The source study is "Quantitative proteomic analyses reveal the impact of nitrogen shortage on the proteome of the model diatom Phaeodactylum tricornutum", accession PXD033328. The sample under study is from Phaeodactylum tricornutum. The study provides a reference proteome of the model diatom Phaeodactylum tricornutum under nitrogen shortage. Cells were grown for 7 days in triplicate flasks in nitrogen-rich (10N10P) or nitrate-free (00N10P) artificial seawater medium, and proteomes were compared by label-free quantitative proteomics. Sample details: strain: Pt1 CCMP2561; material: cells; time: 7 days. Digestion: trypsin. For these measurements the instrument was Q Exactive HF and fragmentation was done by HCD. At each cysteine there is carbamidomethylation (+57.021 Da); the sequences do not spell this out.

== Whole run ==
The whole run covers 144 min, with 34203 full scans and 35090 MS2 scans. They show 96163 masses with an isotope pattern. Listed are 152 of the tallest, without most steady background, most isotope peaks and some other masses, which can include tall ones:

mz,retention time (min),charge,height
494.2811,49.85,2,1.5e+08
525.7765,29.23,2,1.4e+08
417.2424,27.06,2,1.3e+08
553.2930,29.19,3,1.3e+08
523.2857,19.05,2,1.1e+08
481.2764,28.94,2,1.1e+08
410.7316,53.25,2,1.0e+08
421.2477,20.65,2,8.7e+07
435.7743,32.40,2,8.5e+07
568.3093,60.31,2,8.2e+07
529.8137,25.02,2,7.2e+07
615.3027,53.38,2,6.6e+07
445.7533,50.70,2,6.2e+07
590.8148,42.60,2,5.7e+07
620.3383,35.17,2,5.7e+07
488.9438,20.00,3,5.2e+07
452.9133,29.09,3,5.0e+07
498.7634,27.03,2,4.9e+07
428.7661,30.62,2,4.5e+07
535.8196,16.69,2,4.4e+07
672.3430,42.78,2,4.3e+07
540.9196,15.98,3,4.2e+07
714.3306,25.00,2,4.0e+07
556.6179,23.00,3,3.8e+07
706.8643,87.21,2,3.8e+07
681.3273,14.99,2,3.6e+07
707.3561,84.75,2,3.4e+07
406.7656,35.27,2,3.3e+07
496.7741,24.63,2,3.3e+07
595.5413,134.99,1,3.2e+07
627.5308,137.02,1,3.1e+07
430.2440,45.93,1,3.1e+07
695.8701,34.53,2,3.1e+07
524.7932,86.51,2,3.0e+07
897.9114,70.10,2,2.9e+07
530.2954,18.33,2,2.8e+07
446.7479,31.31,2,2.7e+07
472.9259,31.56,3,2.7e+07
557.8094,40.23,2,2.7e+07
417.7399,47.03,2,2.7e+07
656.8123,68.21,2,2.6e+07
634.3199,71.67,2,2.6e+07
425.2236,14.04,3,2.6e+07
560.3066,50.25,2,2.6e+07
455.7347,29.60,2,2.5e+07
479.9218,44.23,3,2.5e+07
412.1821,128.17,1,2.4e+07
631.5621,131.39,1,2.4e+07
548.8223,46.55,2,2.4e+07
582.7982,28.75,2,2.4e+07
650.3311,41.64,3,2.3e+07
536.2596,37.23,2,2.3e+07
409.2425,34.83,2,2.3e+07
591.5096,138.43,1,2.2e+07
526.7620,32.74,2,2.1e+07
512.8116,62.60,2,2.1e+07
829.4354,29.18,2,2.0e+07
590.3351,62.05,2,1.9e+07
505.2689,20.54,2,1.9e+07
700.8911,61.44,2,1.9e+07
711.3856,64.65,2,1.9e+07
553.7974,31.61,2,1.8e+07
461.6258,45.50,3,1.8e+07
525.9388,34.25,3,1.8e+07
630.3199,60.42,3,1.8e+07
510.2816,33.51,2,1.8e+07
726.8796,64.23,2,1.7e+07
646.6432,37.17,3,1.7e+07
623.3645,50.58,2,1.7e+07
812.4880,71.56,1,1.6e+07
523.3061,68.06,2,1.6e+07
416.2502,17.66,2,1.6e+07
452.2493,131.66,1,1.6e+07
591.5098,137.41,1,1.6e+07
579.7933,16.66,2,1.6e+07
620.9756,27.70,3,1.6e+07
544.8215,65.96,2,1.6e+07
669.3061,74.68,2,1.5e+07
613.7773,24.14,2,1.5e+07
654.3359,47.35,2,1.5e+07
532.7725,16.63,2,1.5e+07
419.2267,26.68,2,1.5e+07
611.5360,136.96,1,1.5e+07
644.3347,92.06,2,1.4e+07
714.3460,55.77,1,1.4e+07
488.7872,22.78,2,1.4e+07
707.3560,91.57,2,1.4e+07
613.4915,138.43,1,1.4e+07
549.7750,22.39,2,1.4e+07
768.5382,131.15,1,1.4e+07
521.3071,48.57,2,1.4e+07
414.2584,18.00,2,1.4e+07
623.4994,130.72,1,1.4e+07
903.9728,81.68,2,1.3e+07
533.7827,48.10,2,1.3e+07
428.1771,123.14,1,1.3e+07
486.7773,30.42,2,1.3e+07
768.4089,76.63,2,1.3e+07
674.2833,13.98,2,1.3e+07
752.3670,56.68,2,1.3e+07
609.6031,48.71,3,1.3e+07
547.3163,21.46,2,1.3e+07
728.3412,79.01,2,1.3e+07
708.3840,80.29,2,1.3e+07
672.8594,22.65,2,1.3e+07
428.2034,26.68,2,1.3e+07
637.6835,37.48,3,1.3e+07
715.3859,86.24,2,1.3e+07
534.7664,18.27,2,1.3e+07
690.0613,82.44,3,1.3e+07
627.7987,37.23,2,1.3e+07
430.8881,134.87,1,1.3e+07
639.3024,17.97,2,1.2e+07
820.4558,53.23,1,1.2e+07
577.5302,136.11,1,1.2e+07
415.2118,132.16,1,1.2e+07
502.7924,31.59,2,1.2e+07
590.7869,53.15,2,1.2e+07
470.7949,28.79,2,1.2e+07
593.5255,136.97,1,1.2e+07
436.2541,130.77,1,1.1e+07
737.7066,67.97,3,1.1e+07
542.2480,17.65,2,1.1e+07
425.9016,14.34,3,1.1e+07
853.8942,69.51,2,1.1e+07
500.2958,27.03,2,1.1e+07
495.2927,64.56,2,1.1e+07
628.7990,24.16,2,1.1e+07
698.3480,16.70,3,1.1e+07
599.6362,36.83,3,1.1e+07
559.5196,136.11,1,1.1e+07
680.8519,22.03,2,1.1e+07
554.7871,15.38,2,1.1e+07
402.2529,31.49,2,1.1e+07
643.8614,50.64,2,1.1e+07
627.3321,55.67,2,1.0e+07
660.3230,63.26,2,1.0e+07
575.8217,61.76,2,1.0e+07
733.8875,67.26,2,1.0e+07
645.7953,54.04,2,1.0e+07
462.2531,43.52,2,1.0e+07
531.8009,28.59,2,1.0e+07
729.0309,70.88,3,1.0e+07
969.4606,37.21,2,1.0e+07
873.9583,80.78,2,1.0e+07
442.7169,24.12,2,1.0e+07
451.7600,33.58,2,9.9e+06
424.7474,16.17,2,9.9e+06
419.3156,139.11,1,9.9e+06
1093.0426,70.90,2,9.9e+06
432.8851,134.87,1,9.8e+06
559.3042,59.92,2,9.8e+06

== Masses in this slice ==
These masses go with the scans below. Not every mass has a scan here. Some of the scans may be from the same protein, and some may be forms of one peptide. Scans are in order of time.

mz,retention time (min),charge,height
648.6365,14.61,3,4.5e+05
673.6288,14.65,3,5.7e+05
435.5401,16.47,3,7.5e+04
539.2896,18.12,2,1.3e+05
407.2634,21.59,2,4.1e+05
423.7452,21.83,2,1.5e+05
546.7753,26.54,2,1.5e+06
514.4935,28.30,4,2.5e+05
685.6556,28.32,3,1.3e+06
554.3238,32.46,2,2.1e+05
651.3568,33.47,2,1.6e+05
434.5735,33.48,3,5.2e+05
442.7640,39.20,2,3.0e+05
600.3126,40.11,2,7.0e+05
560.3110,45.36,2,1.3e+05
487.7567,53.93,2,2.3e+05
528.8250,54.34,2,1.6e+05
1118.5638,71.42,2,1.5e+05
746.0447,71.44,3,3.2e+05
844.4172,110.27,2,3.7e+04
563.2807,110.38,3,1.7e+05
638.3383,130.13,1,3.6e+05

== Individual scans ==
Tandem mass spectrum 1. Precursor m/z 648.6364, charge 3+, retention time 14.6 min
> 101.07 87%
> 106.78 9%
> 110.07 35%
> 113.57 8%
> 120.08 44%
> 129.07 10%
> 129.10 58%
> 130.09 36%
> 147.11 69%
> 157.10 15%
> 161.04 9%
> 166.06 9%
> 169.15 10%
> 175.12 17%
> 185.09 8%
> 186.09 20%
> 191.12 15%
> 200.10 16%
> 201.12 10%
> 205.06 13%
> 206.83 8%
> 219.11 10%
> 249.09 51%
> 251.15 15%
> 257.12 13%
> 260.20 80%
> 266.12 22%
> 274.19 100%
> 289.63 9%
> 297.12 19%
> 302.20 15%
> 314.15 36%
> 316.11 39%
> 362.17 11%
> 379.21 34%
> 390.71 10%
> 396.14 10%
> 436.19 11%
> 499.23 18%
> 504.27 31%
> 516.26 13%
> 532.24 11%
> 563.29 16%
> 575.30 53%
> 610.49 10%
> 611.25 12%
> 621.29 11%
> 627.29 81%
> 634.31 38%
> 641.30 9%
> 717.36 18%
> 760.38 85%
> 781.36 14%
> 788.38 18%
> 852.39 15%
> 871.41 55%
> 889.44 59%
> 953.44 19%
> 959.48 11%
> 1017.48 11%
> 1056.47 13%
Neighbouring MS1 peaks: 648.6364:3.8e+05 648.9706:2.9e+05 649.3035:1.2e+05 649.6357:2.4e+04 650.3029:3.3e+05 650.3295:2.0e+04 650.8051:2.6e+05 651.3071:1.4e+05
Suggested sequence: TM[+15.9949]IHQPM[+15.9949]GGAQGQAEDIK
Chance of being right: 0.99
Source protein: ATP-dependent Clp protease proteolytic subunit (clpP, B7G512)
Fragment matches: y1 = 147.11, y2 = 260.20, y4 = 504.27, y5 = 575.30, y7 = 760.38, y9 = 959.48, b2 = 249.09, b3 = 362.17, b4 = 499.23, b5 = 627.29, b5 2+ = 314.15, b7 2+ = 436.19, y1-H2O = 129.10, y1-NH3 = 130.09, y8-NH3 = 871.41, b2-CH4SO = 185.09, b5-CH4SO = 563.29, int GA = 129.07, int QG = 186.09, int AQ = 200.10, int M[+15.9949]G = 205.06, int IH = 251.15, int GAQ = 257.12, int HQ = 266.12, int AED = 316.11, int IHQ = 379.21, imm. Q = 101.07, imm. H = 110.07

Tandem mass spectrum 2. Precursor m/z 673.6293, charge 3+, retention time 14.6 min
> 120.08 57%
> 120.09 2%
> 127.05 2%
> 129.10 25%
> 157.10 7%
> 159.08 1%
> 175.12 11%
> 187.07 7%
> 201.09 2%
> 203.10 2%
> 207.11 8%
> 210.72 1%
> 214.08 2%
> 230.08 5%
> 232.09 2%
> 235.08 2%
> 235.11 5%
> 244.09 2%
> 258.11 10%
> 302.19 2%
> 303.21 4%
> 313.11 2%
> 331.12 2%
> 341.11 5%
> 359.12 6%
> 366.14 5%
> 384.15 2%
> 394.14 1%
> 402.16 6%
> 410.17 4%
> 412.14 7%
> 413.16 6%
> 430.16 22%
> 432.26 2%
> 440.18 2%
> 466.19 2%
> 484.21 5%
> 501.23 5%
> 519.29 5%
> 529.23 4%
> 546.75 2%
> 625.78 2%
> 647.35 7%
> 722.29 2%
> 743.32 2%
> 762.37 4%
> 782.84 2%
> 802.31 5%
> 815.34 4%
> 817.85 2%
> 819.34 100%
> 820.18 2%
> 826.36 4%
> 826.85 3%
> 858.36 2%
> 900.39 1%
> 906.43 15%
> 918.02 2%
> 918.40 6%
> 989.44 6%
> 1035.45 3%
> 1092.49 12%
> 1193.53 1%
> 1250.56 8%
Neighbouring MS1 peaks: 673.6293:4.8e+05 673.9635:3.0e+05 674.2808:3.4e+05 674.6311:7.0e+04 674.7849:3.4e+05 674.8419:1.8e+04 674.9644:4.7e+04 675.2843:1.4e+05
Suggested sequence: GVFSGSSM[+15.9949]GTGEGSDQSEKR
Chance of being right: 0.99
Source protein: Lon N-terminal domain-containing protein (PTTT1_LOCUS37390, A0A8J9X6G6)
Fragment matches: y1 = 175.12, y2 = 303.21, y3 = 432.26, y4 = 519.29, y5 = 647.35, y6 = 762.37, y8 = 906.43, y10 = 1092.49, y10 2+ = 546.75, y11 = 1193.53, y12 = 1250.56, y12 2+ = 625.78, y17 2+ = 858.36, b2 = 157.10, y17-CH4SO 2+ = 826.36, a2 = 129.10, int SGS-H2O = 214.08, int SGS = 232.09, int GEG = 244.09, int SDQ-H2O = 313.11, int SDQ = 331.12, imm. F = 120.08

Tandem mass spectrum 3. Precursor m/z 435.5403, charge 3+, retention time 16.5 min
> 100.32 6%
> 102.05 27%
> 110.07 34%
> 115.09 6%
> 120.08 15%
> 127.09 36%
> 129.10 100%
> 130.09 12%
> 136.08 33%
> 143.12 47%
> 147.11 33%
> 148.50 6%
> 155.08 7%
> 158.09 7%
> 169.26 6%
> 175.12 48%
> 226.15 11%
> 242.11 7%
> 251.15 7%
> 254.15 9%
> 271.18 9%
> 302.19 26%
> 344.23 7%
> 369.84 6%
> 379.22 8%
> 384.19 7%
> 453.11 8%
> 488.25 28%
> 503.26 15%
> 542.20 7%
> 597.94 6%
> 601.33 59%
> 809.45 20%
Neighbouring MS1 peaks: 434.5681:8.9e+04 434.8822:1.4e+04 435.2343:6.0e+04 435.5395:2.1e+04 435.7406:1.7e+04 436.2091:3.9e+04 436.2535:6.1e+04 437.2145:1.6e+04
Suggested sequence: unknown

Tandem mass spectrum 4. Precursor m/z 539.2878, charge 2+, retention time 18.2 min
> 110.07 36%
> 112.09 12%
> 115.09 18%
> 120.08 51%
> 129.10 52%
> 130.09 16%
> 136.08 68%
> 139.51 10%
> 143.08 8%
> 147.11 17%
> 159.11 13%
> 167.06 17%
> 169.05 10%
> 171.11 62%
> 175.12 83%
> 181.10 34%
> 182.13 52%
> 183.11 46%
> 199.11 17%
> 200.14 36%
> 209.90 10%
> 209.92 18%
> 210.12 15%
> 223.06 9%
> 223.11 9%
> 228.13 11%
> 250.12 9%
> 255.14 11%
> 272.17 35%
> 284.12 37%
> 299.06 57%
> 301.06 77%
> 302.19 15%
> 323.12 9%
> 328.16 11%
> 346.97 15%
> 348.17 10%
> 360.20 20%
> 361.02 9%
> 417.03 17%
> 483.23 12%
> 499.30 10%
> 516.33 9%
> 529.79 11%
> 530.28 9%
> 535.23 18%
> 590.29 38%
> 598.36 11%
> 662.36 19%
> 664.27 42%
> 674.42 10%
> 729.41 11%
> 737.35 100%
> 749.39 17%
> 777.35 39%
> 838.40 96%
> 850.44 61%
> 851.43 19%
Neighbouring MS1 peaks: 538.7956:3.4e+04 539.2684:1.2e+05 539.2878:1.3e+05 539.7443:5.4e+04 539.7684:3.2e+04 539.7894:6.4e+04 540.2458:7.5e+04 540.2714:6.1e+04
Suggested sequence: QVTSYVQPR
Chance of being right: 0.99
Source protein: FAD-binding domain-containing protein (PHATRDRAFT_16283, B7GC71)
Fragment matches: y1 = 175.12, y2 = 272.17, y4 = 499.30, y5 = 662.36, y6 = 749.39, y7 = 850.44, b2 = 228.13, y2-NH3 = 255.14, b2-H2O = 210.12, a2 = 200.14, parent-H2O 2+ = 530.28, imm. R-NH3 = 112.09, imm. Y = 136.08

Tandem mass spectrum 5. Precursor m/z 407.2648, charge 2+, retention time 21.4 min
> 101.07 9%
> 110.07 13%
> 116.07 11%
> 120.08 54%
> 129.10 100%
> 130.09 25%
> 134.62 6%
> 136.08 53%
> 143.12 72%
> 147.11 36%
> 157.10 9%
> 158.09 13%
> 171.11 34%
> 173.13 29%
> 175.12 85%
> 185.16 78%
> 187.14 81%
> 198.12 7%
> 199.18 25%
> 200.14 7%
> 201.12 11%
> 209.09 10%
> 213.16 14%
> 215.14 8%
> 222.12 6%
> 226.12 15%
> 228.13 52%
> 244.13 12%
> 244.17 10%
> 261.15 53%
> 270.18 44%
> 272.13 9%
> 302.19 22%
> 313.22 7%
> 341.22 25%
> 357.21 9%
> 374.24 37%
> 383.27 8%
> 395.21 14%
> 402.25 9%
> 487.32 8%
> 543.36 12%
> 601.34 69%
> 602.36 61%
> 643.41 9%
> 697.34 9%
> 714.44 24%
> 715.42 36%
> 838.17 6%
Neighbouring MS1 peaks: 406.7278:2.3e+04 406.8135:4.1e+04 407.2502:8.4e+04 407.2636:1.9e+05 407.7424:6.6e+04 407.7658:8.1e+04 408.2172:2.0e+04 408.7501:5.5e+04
Suggested sequence: VAGVIINK
Chance of being right: 0.99
Source protein: DRTGG domain-containing protein (PHATRDRAFT_50625, B7GER1)
Fragment matches: y1 = 147.11, y2 = 261.15, y3 = 374.24, y4 = 487.32, y4 2+ = 244.17, y6 = 643.41, y7 = 714.44, b2 = 171.11, b3 = 228.13, y1-H2O = 129.10, y1-NH3 = 130.09, y2-NH3 = 244.13, y3-NH3 = 357.21, a2 = 143.12, a3 = 200.14, int GVI = 270.18, int IIN = 341.22, int GVII = 383.27

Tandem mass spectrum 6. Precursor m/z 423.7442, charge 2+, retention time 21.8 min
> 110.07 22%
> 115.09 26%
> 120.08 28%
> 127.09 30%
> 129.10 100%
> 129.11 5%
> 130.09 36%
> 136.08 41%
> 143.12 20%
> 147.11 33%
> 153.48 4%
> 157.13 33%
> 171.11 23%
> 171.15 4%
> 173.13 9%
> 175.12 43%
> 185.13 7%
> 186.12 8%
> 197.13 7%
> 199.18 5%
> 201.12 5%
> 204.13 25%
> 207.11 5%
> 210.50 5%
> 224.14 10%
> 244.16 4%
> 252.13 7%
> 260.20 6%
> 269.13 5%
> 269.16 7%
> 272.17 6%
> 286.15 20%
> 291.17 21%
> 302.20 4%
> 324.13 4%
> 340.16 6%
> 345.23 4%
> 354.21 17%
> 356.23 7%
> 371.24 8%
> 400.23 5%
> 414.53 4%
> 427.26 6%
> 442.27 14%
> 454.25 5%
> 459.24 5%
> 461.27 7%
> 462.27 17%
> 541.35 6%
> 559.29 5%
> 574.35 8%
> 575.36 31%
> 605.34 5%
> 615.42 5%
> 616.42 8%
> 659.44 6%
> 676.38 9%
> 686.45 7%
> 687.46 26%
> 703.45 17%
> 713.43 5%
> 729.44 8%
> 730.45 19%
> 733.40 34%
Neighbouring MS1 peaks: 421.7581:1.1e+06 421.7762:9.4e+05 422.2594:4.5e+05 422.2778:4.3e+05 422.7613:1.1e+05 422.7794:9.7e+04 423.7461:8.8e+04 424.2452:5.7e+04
Suggested sequence: LGAYAPVR
Chance of being right: 0.99
Source protein: Uncharacterized protein (PHATRDRAFT_49764, B7GBT9)
Fragment matches: y1 = 175.12, y3 = 371.24, y4 = 442.27, y5 = 605.34, y6 = 676.38, y7 = 733.40, b2 = 171.11, y3-NH3 = 354.21, b3-H2O = 224.14, a2 = 143.12, imm. R = 129.11, imm. Y = 136.08

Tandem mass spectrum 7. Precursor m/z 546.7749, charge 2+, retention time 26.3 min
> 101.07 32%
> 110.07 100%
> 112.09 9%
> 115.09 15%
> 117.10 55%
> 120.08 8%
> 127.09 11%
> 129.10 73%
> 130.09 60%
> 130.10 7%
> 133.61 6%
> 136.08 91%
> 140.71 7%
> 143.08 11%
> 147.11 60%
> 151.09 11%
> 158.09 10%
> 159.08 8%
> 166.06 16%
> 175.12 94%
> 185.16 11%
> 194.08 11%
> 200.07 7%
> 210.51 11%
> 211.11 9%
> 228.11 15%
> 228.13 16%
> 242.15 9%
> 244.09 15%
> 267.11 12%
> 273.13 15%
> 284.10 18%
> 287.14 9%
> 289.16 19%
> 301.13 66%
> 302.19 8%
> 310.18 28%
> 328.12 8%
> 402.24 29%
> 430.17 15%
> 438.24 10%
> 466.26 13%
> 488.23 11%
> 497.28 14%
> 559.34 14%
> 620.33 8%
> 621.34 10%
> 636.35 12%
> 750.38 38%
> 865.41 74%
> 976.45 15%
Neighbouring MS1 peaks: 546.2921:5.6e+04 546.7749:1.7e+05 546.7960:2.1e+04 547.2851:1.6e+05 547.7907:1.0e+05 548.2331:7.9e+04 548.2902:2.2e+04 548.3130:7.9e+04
Suggested sequence: VQDNSFLNR
Chance of being right: 0.99
Source protein: Uncharacterized protein (PHATRDRAFT_47006, B7G249)
Fragment matches: y1 = 175.12, y2 = 289.16, y3 = 402.24, y5 = 636.35, y6 = 750.38, y7 = 865.41, b2 = 228.13, y1-NH3 = 158.09, y8-NH3 = 976.45, y8-H2O 2+ = 488.23, b2-NH3 = 211.11, imm. Q = 101.07, imm. R-NH3 = 112.09, imm. F = 120.08

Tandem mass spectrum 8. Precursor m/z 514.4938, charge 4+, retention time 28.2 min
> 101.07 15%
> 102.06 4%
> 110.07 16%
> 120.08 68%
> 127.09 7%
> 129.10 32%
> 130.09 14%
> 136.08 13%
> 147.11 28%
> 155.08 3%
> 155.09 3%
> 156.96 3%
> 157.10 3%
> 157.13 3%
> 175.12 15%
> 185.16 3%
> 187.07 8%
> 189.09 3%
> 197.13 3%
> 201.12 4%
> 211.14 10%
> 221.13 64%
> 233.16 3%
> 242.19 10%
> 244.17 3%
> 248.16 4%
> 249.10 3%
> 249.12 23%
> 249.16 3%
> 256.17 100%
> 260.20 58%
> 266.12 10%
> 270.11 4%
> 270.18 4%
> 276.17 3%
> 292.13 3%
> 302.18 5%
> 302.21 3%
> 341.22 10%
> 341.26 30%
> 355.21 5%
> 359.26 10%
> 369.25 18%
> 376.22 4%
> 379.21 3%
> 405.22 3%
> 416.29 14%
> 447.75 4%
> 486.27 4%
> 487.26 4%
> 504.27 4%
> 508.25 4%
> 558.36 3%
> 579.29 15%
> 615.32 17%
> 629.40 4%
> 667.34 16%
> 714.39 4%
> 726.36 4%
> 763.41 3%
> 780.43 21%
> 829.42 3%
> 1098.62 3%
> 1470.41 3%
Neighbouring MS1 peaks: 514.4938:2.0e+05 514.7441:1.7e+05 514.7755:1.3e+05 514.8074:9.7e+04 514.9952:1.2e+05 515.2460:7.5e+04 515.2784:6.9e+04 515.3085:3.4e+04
Suggested sequence: HQIEAFQAGEDDVTTHTR
Chance of being right: 0.99
Source protein: Uncharacterized protein (PHATRDRAFT_48972, B7G927)
Fragment matches: y1 = 175.12, y2 = 276.17, y5 = 615.32, y6 = 714.39, y7 = 829.42, b2 = 266.12, b3 = 379.21, b4 = 508.25, b5 = 579.29, b6 = 726.36, y4-NH3 2+ = 249.12, b2-NH3 = 249.10, imm. Q = 101.07, imm. E = 102.06, imm. H = 110.07, imm. F = 120.08

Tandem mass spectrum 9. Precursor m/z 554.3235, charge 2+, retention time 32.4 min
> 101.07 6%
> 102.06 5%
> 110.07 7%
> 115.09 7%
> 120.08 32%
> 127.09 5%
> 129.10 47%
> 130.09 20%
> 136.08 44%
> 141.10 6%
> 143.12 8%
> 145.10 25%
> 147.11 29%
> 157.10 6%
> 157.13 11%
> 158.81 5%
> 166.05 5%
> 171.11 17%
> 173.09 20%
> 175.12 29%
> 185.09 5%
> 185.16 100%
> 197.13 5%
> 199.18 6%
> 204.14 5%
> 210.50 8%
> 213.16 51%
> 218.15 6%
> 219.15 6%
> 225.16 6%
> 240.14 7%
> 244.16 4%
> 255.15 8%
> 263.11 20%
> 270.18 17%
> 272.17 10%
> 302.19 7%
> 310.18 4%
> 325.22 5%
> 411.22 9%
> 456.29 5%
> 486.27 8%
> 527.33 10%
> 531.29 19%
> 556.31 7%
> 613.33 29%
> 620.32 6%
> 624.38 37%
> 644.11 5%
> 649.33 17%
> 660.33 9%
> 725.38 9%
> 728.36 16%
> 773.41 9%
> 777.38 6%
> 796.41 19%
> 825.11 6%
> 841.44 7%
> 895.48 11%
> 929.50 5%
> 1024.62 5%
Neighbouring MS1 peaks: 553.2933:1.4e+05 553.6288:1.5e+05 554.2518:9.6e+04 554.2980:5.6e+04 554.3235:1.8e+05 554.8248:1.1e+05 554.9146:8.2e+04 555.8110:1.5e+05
Suggested sequence: VLVAGTGVTYK
Chance of being right: 0.99
Source protein: Autophagy-related protein 11 C-terminal domain-containing protein (PHATR_44229, B5Y5S6)
Fragment matches: y1 = 147.11, y2 = 310.18, y3 = 411.22, y7 = 725.38, y9 = 895.48, b2 = 213.16, y1-H2O = 129.10, y1-NH3 = 130.09, a2 = 185.16, imm. Y = 136.08

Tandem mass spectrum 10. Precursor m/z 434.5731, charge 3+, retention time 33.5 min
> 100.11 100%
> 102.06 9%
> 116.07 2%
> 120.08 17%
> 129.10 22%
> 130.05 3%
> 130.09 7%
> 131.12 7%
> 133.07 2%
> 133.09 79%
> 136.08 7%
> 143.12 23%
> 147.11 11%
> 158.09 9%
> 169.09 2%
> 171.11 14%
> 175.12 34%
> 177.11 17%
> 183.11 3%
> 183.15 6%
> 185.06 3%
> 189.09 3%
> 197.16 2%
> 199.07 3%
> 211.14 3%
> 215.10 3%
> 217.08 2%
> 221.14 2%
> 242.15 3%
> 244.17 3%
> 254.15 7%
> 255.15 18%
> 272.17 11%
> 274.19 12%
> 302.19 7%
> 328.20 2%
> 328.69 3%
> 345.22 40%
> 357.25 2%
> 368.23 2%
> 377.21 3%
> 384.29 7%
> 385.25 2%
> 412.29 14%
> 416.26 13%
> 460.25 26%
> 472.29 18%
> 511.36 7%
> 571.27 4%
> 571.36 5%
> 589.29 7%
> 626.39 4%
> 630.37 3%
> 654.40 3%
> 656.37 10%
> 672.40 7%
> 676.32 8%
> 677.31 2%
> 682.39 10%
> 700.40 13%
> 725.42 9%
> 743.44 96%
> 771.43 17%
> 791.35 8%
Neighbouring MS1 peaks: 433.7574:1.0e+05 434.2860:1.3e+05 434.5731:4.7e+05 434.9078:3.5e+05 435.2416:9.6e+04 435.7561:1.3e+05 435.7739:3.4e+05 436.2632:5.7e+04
Suggested sequence: KLGLVDSEDGIR
Chance of being right: 0.99
Source protein: Uncharacterized protein (PHATRDRAFT_48972, B7G927)
Fragment matches: y1 = 175.12, y3 = 345.22, y4 = 460.25, y5 = 589.29, y6 = 676.32, y7 = 791.35, b4 = 412.29, b5 = 511.36, b6 = 626.39, y1-NH3 = 158.09, y3-NH3 = 328.20, a4 = 384.29, imm. E = 102.06

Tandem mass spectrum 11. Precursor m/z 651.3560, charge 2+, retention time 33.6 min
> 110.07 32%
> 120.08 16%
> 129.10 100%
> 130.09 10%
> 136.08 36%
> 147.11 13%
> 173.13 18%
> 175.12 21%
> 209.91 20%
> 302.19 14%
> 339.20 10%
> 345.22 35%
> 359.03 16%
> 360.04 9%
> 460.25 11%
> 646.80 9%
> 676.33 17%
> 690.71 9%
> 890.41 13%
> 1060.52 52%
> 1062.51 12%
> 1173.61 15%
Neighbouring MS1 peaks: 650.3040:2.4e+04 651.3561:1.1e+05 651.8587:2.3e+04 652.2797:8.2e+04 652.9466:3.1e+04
Same neutral mass as scan 10, at another charge and at about the same time. Recurring here: scan 10's y1, y3, y4 and y6.
Suggested sequence: KLGLVDSEDGIR
Chance of being right: 0.99
Source protein: Uncharacterized protein (PHATRDRAFT_48972, B7G927)
Fragment matches: y1 = 175.12, y3 = 345.22, y4 = 460.25, y6 = 676.33, y8 = 890.41, y10 = 1060.52, y11 = 1173.61

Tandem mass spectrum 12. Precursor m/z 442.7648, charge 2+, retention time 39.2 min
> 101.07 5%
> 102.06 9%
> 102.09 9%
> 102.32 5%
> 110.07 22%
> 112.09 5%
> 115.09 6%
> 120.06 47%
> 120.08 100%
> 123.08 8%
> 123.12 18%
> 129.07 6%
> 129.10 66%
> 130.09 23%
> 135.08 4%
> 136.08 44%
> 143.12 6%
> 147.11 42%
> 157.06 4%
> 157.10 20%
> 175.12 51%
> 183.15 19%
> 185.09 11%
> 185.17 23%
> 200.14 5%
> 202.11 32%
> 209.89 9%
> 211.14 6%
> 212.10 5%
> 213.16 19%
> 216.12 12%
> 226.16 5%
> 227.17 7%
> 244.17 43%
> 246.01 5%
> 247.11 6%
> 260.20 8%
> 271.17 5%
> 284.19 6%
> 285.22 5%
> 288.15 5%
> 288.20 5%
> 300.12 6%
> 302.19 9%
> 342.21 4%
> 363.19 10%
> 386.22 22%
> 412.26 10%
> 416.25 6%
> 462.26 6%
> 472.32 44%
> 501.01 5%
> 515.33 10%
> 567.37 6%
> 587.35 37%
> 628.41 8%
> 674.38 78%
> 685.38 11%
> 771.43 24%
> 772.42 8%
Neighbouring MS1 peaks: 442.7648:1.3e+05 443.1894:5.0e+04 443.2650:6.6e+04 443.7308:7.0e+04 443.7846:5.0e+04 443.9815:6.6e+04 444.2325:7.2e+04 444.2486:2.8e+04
Suggested sequence: LPSDLAIR
Chance of being right: 0.99
Source protein: Acetyl-CoA C-acetyltransferase (PTTT1_LOCUS37150, A0A8J9SS46)
Fragment matches: y1 = 175.12, y2 = 288.20, y4 = 472.32, y5 = 587.35, y6 = 674.38, y7 = 771.43, y7 2+ = 386.22, b2 = 211.14, y2-NH3 = 271.17, y3-NH3 = 342.21, a2 = 183.15, imm. R-NH3 = 112.09

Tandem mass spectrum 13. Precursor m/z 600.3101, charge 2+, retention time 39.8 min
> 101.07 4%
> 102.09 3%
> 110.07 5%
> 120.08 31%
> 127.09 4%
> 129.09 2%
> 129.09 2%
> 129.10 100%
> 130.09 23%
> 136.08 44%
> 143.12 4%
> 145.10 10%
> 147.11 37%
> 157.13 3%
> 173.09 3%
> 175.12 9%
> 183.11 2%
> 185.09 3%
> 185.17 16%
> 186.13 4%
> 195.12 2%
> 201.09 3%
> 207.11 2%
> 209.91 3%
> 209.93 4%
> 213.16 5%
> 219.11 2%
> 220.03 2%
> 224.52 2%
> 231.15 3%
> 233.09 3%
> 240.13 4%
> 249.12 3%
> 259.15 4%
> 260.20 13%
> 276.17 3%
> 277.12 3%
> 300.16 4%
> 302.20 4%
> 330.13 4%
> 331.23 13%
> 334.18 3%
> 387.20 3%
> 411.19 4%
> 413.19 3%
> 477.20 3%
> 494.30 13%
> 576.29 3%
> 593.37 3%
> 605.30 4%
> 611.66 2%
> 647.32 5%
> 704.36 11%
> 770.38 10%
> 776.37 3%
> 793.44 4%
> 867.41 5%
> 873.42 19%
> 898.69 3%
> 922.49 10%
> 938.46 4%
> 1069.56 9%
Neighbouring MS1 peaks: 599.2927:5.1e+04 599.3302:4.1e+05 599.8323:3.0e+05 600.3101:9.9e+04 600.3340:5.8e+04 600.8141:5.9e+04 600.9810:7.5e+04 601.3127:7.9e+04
Suggested sequence: VLNPEAWQSR
Chance of being right: 0.90
Source protein: Lon N-terminal domain-containing protein (PTTT1_LOCUS37390, A0A8J9X6G6)
Fragment matches: y1 = 175.12, y4 = 576.29, y5 = 647.32, y6 = 776.37, y7 = 873.42, b2 = 213.16, b8 = 938.46, a2 = 185.17, imm. Q = 101.07
Probably co-isolated: KFEAEVYALK/2 at m/z 599.33, with y1 = 147.11, y2 = 260.20, b2 = 276.17, y3 = 331.23, y4 = 494.30, y5 = 593.37, b6 = 704.36, y7 = 793.44, y8 = 922.49, y9 = 1069.56

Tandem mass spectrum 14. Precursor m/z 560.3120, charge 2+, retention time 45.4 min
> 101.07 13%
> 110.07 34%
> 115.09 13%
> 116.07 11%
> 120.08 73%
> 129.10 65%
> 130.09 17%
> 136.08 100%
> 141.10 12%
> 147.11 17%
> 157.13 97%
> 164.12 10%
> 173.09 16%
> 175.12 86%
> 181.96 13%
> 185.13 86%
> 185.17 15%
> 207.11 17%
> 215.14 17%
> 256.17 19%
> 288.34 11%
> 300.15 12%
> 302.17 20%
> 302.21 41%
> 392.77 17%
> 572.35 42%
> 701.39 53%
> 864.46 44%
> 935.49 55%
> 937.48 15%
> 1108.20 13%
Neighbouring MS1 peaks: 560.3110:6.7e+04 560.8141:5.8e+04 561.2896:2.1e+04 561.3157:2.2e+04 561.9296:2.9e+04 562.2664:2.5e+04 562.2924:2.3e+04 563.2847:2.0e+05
Suggested sequence: ALAYENAVLR
Chance of being right: 0.99
Source protein: Autophagy-related protein 11 C-terminal domain-containing protein (PHATR_44229, B5Y5S6)
Fragment matches: y1 = 175.12, y5 = 572.35, y6 = 701.39, y7 = 864.46, y8 = 935.49, b2 = 185.13, b3 = 256.17, a2 = 157.13, imm. Y = 136.08

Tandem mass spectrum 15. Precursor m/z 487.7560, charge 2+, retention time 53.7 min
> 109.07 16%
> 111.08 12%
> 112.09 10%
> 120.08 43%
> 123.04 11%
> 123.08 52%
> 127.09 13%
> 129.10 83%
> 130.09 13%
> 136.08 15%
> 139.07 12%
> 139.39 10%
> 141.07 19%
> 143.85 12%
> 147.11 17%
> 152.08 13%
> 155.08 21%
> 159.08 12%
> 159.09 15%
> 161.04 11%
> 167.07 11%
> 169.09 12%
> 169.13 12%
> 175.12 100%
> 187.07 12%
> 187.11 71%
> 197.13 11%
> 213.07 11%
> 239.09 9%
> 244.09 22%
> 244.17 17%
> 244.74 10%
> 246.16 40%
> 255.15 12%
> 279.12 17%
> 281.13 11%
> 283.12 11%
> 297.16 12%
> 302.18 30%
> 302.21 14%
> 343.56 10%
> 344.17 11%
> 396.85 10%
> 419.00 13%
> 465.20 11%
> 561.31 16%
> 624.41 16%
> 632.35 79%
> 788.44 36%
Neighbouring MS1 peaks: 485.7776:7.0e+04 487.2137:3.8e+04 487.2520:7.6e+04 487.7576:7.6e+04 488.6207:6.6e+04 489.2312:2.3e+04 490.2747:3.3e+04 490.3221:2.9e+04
Suggested sequence: ADGVASLWR
Chance of being right: 0.98
Source protein: Uncharacterized protein (PHATRDRAFT_49764, B7GBT9)
Fragment matches: y1 = 175.12, y4 = 561.31, y5 = 632.35, y7 = 788.44, b2 = 187.07, b3 = 244.09, y2-NH3 = 344.17, a2 = 159.08, imm. R-NH3 = 112.09, imm. W = 159.09

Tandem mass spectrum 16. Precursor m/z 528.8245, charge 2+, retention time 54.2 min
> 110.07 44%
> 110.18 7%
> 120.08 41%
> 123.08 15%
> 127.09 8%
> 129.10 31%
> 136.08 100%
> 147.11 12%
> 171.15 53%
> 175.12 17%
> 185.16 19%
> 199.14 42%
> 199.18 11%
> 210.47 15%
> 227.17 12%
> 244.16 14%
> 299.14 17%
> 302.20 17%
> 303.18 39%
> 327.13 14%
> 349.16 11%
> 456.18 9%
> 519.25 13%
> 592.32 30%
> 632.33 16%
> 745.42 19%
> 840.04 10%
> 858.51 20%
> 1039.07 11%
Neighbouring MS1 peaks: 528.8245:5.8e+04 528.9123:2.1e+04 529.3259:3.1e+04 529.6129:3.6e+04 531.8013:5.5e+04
Suggested sequence: VVLLLTDQR
Chance of being right: 0.99
Source protein: SANT domain-containing protein (PHATRDRAFT_49808, B7GBZ4)
Fragment matches: y1 = 175.12, y2 = 303.18, y4 = 519.25, y5 = 632.33, y6 = 745.42, y7 = 858.51, b2 = 199.14, a2 = 171.15

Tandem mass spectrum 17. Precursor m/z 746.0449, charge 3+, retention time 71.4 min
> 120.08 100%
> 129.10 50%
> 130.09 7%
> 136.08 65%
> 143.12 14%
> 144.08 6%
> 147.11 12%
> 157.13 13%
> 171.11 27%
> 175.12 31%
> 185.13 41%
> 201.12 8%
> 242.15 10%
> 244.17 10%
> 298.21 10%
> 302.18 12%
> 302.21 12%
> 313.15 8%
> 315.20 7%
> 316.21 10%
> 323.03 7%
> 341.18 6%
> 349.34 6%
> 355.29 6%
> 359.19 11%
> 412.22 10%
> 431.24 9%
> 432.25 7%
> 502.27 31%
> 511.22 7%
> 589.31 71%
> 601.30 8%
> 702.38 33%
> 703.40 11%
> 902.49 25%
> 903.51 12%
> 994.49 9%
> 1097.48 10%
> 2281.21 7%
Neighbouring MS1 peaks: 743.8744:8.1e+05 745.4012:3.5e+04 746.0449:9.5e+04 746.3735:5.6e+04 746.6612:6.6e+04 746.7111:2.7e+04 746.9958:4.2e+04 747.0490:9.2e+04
Suggested sequence: GLAPSQVSSGDTSFSLLSAQQR
Chance of being right: 0.90
Source protein: Uncharacterized protein (PHATRDRAFT_48972, B7G927)
Fragment matches: y1 = 175.12, y3 = 431.24, y4 = 502.27, y5 = 589.31, y6 = 702.38, y8 = 902.49, b2 = 171.11, b3 = 242.15, a2 = 143.12, int LA-CO = 157.13, int LA = 185.13, int SL = 201.12, int PSQ = 313.15, int PSQV = 412.22, imm. F = 120.08

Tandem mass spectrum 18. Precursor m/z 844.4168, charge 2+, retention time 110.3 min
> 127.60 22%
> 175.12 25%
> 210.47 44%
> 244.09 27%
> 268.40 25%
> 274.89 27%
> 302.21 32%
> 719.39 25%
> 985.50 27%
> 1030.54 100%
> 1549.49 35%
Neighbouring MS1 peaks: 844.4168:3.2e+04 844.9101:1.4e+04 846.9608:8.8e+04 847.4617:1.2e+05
Suggested sequence: NEWEVPVDLFFHR
Chance of being right: 0.90
Source protein: 40S ribosomal protein SA (PTTT1_LOCUS25062, A0A8J9T479)
Fragment matches: y1 = 175.12, y5 = 719.39, y8 = 1030.54, b2 = 244.09

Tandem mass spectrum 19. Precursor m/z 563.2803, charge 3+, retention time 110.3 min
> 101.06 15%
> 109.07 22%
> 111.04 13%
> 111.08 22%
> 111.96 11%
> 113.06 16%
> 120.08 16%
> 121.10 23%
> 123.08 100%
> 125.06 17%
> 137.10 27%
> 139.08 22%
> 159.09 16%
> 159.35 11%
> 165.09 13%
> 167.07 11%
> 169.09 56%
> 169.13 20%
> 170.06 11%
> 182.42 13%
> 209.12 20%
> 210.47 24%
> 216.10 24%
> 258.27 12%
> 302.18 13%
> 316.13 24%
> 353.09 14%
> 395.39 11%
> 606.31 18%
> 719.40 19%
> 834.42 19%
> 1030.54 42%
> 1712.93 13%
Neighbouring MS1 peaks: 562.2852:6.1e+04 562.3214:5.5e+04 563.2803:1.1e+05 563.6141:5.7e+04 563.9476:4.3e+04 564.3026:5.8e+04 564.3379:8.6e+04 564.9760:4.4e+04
Suggested sequence: NEWEVPVDLFFHR
Chance of being right: 0.90
Source protein: 40S ribosomal protein SA (PTTT1_LOCUS25062, A0A8J9T479)
Fragment matches: y4 = 606.31, y5 = 719.40, y6 = 834.42, y8 = 1030.54, a2 = 216.10, imm. F = 120.08, imm. W = 159.09

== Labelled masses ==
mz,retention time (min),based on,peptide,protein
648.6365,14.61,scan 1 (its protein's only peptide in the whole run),TM[+15.9949]IHQPM[+15.9949]GGAQGQAEDIK,clpP (rests on one peptide)
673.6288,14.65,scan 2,GVFSGSSM[+15.9949]GTGEGSDQSEKR,Lon N-terminal domain-containing protein (A0A8J9X6G6)
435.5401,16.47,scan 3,unknown,-
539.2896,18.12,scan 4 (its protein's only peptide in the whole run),QVTSYVQPR,FAD-binding domain-containing protein (B7GC71) (rests on one peptide)
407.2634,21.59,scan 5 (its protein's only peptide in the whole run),VAGVIINK,DRTGG domain-containing protein (B7GER1) (rests on one peptide)
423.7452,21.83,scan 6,LGAYAPVR,Uncharacterized protein (B7GBT9)
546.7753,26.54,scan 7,VQDNSFLNR,Uncharacterized protein (B7G249)
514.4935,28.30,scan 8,HQIEAFQAGEDDVTTHTR,Uncharacterized protein (B7G927)
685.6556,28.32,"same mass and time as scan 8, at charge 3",HQIEAFQAGEDDVTTHTR,Uncharacterized protein (B7G927)
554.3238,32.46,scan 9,VLVAGTGVTYK,Autophagy-related protein 11 C-terminal domain-containing protein (B5Y5S6)
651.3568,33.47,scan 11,KLGLVDSEDGIR,Uncharacterized protein (B7G927)
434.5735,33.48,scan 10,KLGLVDSEDGIR,Uncharacterized protein (B7G927)
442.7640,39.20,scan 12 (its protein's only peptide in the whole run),LPSDLAIR,Acetyl-CoA C-acetyltransferase (A0A8J9SS46) (rests on one peptide)
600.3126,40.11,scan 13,VLNPEAWQSR,Lon N-terminal domain-containing protein (A0A8J9X6G6)
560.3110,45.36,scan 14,ALAYENAVLR,Autophagy-related protein 11 C-terminal domain-containing protein (B5Y5S6)
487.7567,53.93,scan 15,ADGVASLWR,Uncharacterized protein (B7GBT9)
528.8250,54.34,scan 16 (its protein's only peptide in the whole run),VVLLLTDQR,SANT domain-containing protein (B7GBZ4) (rests on one peptide)
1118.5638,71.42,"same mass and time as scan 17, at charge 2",GLAPSQVSSGDTSFSLLSAQQR,Uncharacterized protein (B7G927)
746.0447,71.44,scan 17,GLAPSQVSSGDTSFSLLSAQQR,Uncharacterized protein (B7G927)
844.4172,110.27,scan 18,NEWEVPVDLFFHR,40S ribosomal protein SA (A0A8J9T479)
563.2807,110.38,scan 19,NEWEVPVDLFFHR,40S ribosomal protein SA (A0A8J9T479)
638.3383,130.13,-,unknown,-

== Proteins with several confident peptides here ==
- Scans 2 and 13: 2 peptides of Lon N-terminal domain-containing protein (PTTT1_LOCUS37390, A0A8J9X6G6). These scans cover residues 211-220 and 416-435 of its 461 residues.
- Scans 6 and 15: 2 peptides of Uncharacterized protein (PHATRDRAFT_49764, B7GBT9). These scans cover residues 79-86 and 242-250 of its 282 residues.
- Scans 8, 10, 11 and 17: 3 peptides of Uncharacterized protein (PHATRDRAFT_48972, B7G927). These scans cover residues 119-140, 322-339 and 431-442 of its 456 residues.
- Scans 9 and 14: 2 peptides of Autophagy-related protein 11 C-terminal domain-containing protein (PHATR_44229, B5Y5S6). These scans cover residues 17-27 and 648-657 of its 818 residues.